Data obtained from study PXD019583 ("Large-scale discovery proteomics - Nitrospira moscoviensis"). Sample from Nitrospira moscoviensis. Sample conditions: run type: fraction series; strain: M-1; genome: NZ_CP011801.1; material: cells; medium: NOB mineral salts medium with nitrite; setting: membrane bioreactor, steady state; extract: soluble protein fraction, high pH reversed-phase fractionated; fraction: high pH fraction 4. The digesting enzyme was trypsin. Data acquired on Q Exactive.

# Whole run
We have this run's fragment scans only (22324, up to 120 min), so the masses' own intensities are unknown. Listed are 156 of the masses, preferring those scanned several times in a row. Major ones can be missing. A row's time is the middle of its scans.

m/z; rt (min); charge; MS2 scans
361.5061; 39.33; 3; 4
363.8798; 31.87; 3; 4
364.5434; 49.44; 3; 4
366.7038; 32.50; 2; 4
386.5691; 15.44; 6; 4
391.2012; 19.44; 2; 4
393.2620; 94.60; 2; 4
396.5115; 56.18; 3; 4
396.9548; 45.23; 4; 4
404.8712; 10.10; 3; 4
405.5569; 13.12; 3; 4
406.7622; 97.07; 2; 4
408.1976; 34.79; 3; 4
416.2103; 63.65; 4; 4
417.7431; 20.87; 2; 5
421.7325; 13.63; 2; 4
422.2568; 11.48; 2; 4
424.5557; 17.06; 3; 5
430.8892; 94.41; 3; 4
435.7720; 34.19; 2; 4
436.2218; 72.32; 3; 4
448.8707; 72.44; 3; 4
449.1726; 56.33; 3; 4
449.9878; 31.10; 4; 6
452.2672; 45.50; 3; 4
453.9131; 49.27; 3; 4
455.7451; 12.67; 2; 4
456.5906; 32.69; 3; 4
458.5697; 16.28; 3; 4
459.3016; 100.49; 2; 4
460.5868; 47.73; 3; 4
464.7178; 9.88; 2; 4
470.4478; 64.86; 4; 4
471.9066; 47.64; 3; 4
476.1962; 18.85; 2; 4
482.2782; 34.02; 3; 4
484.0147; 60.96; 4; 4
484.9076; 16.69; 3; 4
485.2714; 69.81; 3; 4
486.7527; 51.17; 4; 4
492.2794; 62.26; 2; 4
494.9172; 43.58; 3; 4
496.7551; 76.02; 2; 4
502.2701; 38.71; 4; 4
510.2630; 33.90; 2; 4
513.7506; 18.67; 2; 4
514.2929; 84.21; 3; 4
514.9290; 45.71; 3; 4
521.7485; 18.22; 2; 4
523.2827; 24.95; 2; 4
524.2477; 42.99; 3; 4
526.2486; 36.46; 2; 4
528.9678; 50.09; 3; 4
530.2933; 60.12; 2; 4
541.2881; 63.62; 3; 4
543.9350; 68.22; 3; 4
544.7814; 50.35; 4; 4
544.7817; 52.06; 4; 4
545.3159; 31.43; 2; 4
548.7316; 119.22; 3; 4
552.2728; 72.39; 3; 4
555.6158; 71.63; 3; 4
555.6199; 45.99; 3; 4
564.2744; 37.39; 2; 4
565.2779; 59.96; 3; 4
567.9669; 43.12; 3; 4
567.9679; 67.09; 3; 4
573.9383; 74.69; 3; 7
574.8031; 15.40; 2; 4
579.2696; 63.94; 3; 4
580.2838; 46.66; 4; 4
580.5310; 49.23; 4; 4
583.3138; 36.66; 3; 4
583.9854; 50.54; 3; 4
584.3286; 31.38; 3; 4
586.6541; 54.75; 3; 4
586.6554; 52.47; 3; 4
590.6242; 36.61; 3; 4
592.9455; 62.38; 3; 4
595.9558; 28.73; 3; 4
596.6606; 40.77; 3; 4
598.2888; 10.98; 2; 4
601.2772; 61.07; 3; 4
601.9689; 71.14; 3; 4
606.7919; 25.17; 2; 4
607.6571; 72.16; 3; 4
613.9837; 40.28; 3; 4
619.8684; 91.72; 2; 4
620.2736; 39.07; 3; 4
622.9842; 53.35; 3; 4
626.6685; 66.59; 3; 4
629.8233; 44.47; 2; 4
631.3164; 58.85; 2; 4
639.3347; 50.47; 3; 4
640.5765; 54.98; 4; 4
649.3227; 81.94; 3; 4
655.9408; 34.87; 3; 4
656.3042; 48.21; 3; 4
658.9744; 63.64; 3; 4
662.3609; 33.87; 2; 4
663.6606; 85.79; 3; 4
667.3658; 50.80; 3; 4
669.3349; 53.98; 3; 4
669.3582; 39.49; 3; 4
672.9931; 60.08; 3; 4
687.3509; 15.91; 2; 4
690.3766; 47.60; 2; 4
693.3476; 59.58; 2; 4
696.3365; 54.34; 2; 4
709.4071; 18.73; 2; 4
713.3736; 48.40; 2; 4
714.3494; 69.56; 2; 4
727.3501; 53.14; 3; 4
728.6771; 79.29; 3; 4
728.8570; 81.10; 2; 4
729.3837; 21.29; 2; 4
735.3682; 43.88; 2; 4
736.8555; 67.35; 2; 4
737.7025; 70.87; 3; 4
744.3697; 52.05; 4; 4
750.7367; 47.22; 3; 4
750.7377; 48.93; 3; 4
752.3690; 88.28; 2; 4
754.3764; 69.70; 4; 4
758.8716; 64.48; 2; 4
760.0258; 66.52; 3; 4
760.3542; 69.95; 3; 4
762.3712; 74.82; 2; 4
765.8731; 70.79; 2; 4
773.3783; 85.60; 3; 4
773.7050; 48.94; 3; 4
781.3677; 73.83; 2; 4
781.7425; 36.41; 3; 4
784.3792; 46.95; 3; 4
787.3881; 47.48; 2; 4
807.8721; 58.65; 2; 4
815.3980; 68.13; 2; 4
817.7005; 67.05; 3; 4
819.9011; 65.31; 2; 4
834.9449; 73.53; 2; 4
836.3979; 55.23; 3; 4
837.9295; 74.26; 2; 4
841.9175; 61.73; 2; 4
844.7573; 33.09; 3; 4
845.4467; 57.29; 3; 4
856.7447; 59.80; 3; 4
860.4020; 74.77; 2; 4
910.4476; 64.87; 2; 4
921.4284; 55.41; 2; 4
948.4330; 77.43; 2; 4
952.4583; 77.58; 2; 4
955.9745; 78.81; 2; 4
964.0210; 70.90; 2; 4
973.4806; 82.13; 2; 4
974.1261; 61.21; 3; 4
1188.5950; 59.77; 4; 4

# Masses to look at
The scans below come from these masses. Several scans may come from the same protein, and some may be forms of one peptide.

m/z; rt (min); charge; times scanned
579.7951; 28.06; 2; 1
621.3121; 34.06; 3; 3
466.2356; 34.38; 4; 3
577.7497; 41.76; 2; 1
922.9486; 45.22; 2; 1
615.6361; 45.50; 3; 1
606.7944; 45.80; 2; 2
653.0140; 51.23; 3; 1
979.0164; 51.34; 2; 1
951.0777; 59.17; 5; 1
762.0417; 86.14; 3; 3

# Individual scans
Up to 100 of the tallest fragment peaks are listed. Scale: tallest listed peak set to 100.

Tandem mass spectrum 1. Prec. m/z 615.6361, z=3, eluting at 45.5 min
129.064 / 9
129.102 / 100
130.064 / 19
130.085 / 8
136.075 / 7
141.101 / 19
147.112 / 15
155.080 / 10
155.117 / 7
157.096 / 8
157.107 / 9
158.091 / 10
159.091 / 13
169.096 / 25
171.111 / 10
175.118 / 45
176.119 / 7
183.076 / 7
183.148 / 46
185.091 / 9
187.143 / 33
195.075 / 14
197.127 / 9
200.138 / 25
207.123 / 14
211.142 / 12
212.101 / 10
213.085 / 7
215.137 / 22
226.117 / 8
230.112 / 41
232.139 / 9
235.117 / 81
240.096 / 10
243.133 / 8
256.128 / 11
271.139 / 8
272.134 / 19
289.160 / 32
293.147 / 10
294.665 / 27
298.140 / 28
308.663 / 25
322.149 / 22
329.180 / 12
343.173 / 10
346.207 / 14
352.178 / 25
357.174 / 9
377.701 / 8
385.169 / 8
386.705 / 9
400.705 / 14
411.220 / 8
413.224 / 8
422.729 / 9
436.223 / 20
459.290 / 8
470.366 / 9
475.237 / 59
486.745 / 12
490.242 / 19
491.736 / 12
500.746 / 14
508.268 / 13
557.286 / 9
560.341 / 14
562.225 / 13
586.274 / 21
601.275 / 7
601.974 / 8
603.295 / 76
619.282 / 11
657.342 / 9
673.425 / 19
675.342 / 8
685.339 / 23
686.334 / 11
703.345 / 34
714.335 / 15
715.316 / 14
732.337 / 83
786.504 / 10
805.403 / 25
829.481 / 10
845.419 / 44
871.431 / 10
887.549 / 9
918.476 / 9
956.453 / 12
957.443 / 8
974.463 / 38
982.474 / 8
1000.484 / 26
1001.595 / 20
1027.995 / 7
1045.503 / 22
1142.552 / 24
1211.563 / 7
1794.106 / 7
Possible identities:
#1 (pyro)-QAAKPHSPAELEQWNR (0.99)
Marked peaks: 732.337 = y5; 235.117 = internal PH; 603.295 = y4; 475.237 = y3; 175.118 = y1; 845.419 = y6; 974.463 = y7; 703.345 = b7; 289.160 = y2; 298.140 = internal PAE; 1000.484 = b10; 308.663 = b6²⁺; 169.096 = internal PA; 352.178 = b7²⁺; 200.138 = internal AK; 1142.552 = y9; 685.339 = b7-H2O; 215.137 = internal EL-CO; 1045.503 = y8; 322.149 = internal PHS; 586.274 = y4-NH3; 436.223 = b9²⁺; 141.101 = internal PA-CO; 490.242 = internal PHSPA; 272.134 = y2-NH3; 714.335 = y5-H2O; 500.746 = b10²⁺; 207.123 = internal PH-CO; 715.316 = y5-NH3; 400.705 = b8²⁺; 159.091 = immonium W; 956.453 = y7-H2O; 491.736 = b10-H2O²⁺; 619.282 = internal PHSPAE; 256.128 = internal SPA; 343.173 = b7-H2O²⁺; 155.080 = a2; 871.431 = b9; 158.091 = y1-NH3; 157.107 = y1-H2O; 185.091 = internal SP; 557.286 = b11²⁺; 243.133 = internal EL; 157.096 = internal SP-CO; 982.474 = b10-H2O; 957.443 = y7-NH3; 226.117 = a3; 385.169 = internal SPAE; 411.220 = internal PAEL; 1211.563 = y10-H2O; 176.119 = y1 iso1; 183.076 = b2
Probable co-eluting peptide: TQNTILTLAQK/2 at m/z 615.85, with 147.112 = y1; 230.112 = b2; 346.207 = y3; 459.290 = y4; 560.341 = y5; 673.425 = y6; 786.504 = y7; 887.549 = y8; 1001.595 = y9

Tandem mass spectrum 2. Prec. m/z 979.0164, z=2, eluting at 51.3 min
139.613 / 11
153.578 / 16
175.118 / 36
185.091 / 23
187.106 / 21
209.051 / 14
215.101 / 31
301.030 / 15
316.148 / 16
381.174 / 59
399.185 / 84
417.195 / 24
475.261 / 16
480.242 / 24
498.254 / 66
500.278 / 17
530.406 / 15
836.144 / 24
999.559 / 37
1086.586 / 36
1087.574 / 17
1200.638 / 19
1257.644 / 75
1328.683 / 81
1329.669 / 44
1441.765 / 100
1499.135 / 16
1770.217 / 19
Possible identities:
#1 DVTTVIAGNSPGKLETAQR (0.99)
Marked peaks: 1441.765 = y14; 399.185 = b4-H2O; 1328.683 = y13; 1257.644 = y12; 498.254 = b5-H2O; 999.559 = y9; 175.118 = y1; 1086.586 = y10; 215.101 = b2; 417.195 = b4; 185.091 = internal SP; 187.106 = a2; 1200.638 = y11; 500.278 = y9²⁺; 316.148 = b3; 475.261 = y4

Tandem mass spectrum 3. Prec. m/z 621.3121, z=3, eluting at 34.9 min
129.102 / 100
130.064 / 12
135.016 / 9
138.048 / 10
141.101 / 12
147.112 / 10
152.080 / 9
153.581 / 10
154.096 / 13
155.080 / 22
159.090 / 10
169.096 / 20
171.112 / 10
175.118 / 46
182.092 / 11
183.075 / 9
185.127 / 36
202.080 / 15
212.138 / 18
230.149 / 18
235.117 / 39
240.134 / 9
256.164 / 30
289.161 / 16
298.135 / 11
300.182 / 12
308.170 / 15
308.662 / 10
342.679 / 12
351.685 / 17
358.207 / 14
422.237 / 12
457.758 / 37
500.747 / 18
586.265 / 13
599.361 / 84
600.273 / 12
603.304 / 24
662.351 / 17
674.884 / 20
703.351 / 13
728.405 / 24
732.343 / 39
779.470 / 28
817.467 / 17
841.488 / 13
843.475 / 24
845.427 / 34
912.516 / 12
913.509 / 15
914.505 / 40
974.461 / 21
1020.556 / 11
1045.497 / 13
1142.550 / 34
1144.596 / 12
Against scan 1, the neutral mass is about 17.03 Da heavier. Shared peaks include that scan's y1, y2, y4, y5, y6, y7, y8 and y9.
Possible identities:
#1 QAAKPHSPAELEQWNR (0.99)
Marked peaks: 175.118 = y1; 732.343 = y5; 845.427 = y6; 1142.550 = y9; 603.304 = y4; 974.461 = y7; 500.747 = b10-NH3²⁺; 351.685 = b7-H2O²⁺; 289.161 = y2; 308.170 = b6-H2O²⁺; 1045.497 = y8; 586.265 = y4-NH3; 703.351 = b7-NH3; 182.092 = b2-H2O; 159.090 = immonium W; 308.662 = b6-NH3²⁺; 240.134 = b5-NH3²⁺; 183.075 = b2-NH3
Probable co-eluting peptide: TKQPGPPELAIEPAAGKR/3 at m/z 620.68, with 230.149 = b2; 358.207 = b3; 599.361 = y6; 728.405 = y7; 841.488 = y8

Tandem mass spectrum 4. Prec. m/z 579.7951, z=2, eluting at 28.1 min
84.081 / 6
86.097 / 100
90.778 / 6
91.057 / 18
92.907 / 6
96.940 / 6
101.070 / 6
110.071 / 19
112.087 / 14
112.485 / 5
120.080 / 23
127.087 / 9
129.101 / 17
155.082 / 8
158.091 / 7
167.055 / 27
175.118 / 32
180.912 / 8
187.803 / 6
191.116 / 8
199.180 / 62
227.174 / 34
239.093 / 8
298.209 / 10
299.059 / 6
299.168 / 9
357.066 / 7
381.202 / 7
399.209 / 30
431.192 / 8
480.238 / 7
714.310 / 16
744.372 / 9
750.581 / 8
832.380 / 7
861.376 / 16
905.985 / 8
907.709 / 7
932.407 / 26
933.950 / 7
Possible identities:
#1 IIAFAEDHSR (0.99)
Marked peaks: 86.097 = immonium L/I; 199.180 = a2; 227.174 = b2; 175.118 = y1; 399.209 = y3; 932.407 = y8; 120.080 = immonium F; 110.071 = immonium H; 714.310 = y6; 861.376 = y7; 112.087 = immonium R-NH3; 298.209 = b3; 431.192 = y7²⁺; 158.091 = y1-NH3; 381.202 = y3-H2O

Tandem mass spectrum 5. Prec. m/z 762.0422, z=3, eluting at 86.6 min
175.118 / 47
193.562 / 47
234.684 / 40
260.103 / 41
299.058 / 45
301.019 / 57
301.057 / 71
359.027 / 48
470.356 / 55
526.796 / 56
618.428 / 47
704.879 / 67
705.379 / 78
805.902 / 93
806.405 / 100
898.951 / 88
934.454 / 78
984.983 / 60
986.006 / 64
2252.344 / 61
Possible identities:
#1 SDITAWSDLQDLEEGRPVPR (0.90)
Marked peaks: 806.405 = y14²⁺ iso1; 805.902 = y14²⁺; 898.951 = y15²⁺; 705.379 = y12²⁺ iso1; 934.454 = y16²⁺; 704.879 = y12²⁺; 984.983 = y17²⁺; 526.796 = y9²⁺; 175.118 = y1

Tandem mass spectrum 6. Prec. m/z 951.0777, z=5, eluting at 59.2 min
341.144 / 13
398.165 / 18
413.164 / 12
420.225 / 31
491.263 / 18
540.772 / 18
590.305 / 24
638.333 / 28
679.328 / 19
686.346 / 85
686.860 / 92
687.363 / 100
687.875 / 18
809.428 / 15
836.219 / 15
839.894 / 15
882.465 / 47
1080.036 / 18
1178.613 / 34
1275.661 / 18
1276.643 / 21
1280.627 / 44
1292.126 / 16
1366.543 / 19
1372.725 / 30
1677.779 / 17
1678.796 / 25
Possible identities: unassigned

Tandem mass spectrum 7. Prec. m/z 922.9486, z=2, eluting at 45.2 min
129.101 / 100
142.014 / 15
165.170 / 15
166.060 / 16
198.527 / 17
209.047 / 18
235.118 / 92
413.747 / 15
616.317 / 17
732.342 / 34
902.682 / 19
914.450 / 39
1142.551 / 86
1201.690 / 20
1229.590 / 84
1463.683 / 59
Possible identities:
#1 (pyro)-QAAKPHSPAELEQWNR (0.90)
Marked peaks: 235.118 = internal PH; 1142.551 = y9; 1229.590 = y10; 1463.683 = y12; 914.450 = parent-NH3²⁺; 732.342 = y5; 616.317 = b6

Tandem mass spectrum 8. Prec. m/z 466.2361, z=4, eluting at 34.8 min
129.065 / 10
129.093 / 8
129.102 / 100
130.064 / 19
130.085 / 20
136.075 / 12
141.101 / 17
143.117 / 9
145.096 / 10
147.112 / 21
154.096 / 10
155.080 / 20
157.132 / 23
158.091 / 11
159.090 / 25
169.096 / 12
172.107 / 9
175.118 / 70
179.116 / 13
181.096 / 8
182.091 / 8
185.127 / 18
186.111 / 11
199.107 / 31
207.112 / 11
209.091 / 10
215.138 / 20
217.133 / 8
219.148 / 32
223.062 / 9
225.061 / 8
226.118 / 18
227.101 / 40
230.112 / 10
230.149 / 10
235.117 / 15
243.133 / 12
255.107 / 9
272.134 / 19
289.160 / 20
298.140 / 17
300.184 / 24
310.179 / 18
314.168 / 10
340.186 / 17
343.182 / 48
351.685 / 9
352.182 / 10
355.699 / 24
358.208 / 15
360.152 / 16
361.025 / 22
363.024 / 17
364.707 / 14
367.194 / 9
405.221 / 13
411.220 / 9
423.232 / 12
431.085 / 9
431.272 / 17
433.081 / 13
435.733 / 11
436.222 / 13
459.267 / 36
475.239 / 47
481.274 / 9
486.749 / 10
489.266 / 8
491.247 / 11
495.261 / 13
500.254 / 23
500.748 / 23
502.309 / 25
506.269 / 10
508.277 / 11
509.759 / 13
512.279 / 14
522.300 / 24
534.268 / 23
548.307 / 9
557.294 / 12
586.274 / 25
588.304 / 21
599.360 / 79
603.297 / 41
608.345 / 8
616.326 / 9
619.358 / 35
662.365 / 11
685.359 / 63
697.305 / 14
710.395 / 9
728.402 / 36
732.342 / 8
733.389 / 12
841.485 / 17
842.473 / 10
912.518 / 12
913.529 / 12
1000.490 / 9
The same neutral mass as scan 3, at another charge and at about the same time. Shared peaks include that scan's y1, y2, y4 and y5.
Possible identities:
#1 QAAKPHSPAELEQWNR (0.90)
Marked peaks: 175.118 = y1; 475.239 = y3; 603.297 = y4; 159.090 = immonium W; 586.274 = y4-NH3; 500.748 = b10-NH3²⁺; 500.254 = b10-H2O²⁺; 289.160 = y2; 272.134 = y2-NH3; 298.140 = internal PAE; 436.222 = b9-NH3²⁺; 158.091 = y1-NH3; 435.733 = b9-H2O²⁺; 352.182 = b7-NH3²⁺; 314.168 = internal AEL; 351.685 = b7-H2O²⁺; 1000.490 = b10-NH3; 172.107 = a2; 411.220 = internal PAEL; 182.091 = b2-H2O; 732.342 = y5
Probable co-eluting peptide: TKQPGPPELAIEPAAGKR/4 at m/z 465.76, with 230.149 = b2; 358.208 = b3; 431.272 = y4; 502.309 = y5; 512.279 = b5; 599.360 = y6; 728.402 = y7; 841.485 = y8; 912.518 = y9

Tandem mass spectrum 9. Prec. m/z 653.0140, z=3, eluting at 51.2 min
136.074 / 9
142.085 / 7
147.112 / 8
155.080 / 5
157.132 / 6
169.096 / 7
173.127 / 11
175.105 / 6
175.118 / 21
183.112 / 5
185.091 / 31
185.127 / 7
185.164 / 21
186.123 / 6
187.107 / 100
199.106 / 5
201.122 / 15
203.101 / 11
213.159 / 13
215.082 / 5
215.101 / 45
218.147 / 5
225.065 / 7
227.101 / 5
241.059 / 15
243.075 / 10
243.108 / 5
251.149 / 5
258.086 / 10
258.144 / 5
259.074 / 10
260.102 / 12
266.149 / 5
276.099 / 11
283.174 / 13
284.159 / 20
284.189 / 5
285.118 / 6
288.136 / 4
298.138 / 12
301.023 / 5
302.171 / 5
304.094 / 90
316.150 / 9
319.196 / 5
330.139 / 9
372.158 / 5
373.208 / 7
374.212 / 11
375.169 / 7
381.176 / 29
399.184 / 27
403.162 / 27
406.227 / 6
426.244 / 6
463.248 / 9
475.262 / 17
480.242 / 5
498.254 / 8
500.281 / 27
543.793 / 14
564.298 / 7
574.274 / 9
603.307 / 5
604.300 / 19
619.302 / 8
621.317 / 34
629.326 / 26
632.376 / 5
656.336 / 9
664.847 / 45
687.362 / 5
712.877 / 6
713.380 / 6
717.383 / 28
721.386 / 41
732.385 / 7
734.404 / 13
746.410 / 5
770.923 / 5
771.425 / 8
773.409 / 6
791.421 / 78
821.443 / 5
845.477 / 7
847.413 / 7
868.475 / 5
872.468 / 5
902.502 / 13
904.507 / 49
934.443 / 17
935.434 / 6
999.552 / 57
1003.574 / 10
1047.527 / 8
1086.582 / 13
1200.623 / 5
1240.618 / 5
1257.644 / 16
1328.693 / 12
Same neutral mass as scan 2, at another charge and at about the same time. Recurring here: that scan's y1, y4, y9, y9²⁺, y10, y11, y12 and y13.
Possible identities:
#1 DVTTVIAGNSPGKLETAQR (0.99)
Marked peaks: 187.107 = a2; 999.552 = y9; 664.847 = y13²⁺; 215.101 = b2; 721.386 = y14²⁺; 185.091 = internal SP; 717.383 = y6; 399.184 = b4-H2O; 500.281 = y9²⁺; 629.326 = y12²⁺; 175.118 = y1; 185.164 = internal VI-CO; 284.159 = internal VTT-H2O; 604.300 = y5; 475.262 = y4; 1257.644 = y12; 201.122 = internal VT; 543.793 = y10²⁺; 902.502 = y8; 283.174 = internal PGK; 1086.582 = y10; 213.159 = internal VI; 1328.693 = y13; 298.138 = b3-H2O; 173.127 = internal VT-CO; 374.212 = y3; 203.101 = internal TT; 316.150 = b3; 330.139 = internal AGNS; 656.336 = y13-NH3²⁺; 498.254 = b5-H2O; 771.425 = y15²⁺ iso1; 845.477 = y7; 185.127 = internal IA; 713.380 = y14-NH3²⁺ iso1; 175.105 = internal TT-CO; 712.877 = y14-NH3²⁺; 186.123 = internal GK; 157.132 = internal IA-CO; 770.923 = y15²⁺; 302.171 = internal VTT; 243.108 = internal AGN; 183.112 = internal VT-H2O; 821.443 = y16²⁺; 155.080 = internal PG; 1200.623 = y11; 1240.618 = y12-NH3
Probable co-eluting peptide: DGMVIGLGTGSTAK/2 at m/z 653.83, with 147.112 = y1; 218.147 = y2; 304.094 = b3; 319.196 = y3; 403.162 = b4; 406.227 = y4; 463.248 = y5; 564.298 = y6; 621.317 = y7; 734.404 = y8; 791.421 = y9; 904.507 = y10; 1003.574 = y11

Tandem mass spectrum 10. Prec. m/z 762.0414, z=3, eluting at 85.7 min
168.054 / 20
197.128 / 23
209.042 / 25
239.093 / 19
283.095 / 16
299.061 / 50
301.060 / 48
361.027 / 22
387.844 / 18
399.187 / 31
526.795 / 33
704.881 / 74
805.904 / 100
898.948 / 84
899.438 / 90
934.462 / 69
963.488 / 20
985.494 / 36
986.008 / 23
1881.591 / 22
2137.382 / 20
Same precursor as scan 5. Recurring here: that scan's y9²⁺, y12²⁺, y14²⁺, y15²⁺ and y16²⁺.
Possible identities:
#1 SDITAWSDLQDLEEGRPVPR (0.90)
Marked peaks: 805.904 = y14²⁺; 898.948 = y15²⁺; 704.881 = y12²⁺; 934.462 = y16²⁺; 526.795 = y9²⁺; 399.187 = b4-H2O; 197.128 = internal PV

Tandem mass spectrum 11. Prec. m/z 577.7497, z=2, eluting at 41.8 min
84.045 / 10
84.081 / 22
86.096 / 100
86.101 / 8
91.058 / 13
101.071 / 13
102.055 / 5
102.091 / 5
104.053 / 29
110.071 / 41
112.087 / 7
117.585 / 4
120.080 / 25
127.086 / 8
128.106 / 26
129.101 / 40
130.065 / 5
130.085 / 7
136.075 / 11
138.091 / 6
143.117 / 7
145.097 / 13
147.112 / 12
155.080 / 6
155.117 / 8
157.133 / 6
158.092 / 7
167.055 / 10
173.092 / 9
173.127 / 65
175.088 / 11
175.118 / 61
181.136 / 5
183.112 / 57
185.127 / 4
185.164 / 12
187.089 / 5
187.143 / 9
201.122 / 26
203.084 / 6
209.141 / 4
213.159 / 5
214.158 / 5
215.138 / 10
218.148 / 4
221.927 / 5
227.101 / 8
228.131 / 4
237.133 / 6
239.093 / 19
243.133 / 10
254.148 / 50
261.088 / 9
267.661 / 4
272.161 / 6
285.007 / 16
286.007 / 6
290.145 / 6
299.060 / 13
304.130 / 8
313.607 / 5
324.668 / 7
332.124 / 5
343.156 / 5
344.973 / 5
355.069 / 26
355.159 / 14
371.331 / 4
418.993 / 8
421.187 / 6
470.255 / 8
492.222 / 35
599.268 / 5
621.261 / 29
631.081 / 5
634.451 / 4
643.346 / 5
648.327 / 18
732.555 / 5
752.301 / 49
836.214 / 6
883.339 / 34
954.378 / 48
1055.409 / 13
Possible identities:
#1 VTAMMEAMDR (0.99)
Marked peaks: 173.127 = a2; 175.118 = y1; 183.112 = b2-H2O; 254.148 = b3-H2O; 752.301 = y6; 954.378 = y8; 492.222 = y4; 883.339 = y7; 104.053 = immonium M; 621.261 = y5; 201.122 = b2; 84.045 = immonium E-H2O; 304.130 = internal TAM; 158.092 = y1-NH3; 112.087 = immonium R-NH3; 421.187 = y3; 290.145 = y2; 272.161 = b3; 102.055 = immonium E; 332.124 = internal MEA

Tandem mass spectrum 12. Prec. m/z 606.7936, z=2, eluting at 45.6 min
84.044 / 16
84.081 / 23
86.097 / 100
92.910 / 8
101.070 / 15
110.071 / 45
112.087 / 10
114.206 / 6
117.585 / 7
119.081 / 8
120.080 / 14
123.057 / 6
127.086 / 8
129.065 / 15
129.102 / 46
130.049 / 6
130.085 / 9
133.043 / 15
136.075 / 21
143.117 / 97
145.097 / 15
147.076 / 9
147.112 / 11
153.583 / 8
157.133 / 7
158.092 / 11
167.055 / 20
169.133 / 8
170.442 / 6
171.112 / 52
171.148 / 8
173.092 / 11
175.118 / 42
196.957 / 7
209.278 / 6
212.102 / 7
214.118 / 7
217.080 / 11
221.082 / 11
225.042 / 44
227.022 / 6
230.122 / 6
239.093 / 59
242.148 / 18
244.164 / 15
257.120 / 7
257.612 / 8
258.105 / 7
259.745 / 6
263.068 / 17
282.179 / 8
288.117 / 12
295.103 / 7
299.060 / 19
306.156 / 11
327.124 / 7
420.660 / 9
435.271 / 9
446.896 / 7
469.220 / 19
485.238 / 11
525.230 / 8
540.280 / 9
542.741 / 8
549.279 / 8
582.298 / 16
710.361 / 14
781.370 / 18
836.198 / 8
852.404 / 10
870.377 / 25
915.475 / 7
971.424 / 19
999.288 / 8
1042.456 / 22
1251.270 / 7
Possible identities:
#1 GIATC(cam)QLYMR (0.99)
Marked peaks: 86.097 = immonium L/I; 143.117 = a2; 171.112 = b2; 175.118 = y1; 136.075 = immonium Y; 469.220 = y3; 242.148 = b3; 84.044 = immonium Q-NH3; 582.298 = y4; 133.043 = immonium C(cam); 101.070 = immonium Q; 710.361 = y5; 158.092 = y1-NH3; 306.156 = y2; 112.087 = immonium R-NH3

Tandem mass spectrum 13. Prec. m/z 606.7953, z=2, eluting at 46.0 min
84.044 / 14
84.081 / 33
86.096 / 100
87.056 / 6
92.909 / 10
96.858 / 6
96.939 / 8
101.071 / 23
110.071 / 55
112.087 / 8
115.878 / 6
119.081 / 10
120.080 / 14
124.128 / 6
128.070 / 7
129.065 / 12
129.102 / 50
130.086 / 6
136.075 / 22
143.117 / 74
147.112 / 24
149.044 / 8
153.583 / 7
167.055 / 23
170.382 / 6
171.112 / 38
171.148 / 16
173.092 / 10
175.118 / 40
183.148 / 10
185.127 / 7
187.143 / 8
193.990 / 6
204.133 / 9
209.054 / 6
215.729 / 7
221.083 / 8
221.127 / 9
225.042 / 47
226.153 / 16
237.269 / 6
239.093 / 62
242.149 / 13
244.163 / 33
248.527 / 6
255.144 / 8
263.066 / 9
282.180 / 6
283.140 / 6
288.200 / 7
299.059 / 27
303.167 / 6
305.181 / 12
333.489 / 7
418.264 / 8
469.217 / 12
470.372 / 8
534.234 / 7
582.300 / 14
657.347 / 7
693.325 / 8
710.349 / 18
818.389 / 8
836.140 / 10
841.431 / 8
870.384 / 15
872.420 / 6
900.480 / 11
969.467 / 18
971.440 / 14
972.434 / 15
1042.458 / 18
Same precursor as scan 12 and at about the same time. Recurring here: that scan's b2, b3, y1, y3, y4 and y5.
Possible identities:
#1 GIATC(cam)QLYMR (0.99)
Marked peaks: 86.096 = immonium L/I; 143.117 = a2; 175.118 = y1; 171.112 = b2; 101.071 = immonium Q; 136.075 = immonium Y; 1042.458 = y8; 710.349 = y5; 870.384 = y6; 971.440 = y7; 582.300 = y4; 84.044 = immonium Q-NH3; 242.149 = b3; 469.217 = y3; 693.325 = y5-NH3; 112.087 = immonium R-NH3

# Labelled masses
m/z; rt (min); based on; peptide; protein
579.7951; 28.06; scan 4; IIAFAEDHSR; Putative 3-oxoacyl-(Acyl-carrier-protein) reductase (A0A0K2GI21)
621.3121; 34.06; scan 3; QAAKPHSPAELEQWNR; DUF5069 domain-containing protein (A0A0K2GD62)
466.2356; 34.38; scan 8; QAAKPHSPAELEQWNR; DUF5069 domain-containing protein (A0A0K2GD62)
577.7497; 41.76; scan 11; VTAMMEAMDR; sdhB
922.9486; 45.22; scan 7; (pyro)-QAAKPHSPAELEQWNR; DUF5069 domain-containing protein (A0A0K2GD62)
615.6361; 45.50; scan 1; (pyro)-QAAKPHSPAELEQWNR; DUF5069 domain-containing protein (A0A0K2GD62)
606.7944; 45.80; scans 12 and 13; GIATC(cam)QLYMR; sdhB
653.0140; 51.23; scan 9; DVTTVIAGNSPGKLETAQR; Putative 3-oxoacyl-(Acyl-carrier-protein) reductase (A0A0K2GI21)
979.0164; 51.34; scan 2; DVTTVIAGNSPGKLETAQR; Putative 3-oxoacyl-(Acyl-carrier-protein) reductase (A0A0K2GI21)
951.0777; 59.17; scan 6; unknown; -
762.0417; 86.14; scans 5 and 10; SDITAWSDLQDLEEGRPVPR; DUF5069 domain-containing protein (A0A0K2GD62)

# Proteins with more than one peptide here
- Scans 1, 3, 5, 7, 8 and 10: 2 peptides of DUF5069 domain-containing protein (NITMOv2_2389, A0A0K2GD62). These scans cover residues 79-94 and 122-141 of its 146 residues.
- Scans 2, 4 and 9: 2 peptides of Putative 3-oxoacyl-(Acyl-carrier-protein) reductase (NITMOv2_4239, A0A0K2GI21). These scans cover residues 30-48 and 72-81 of its 255 residues.
- Scans 11, 12 and 13: 2 peptides of Succinate dehydrogenase/fumarate reductase, Fe-S protein subunit (sdhB, A0A0K2GJ86). These scans cover residues 80-89 and 199-208 of its 262 residues.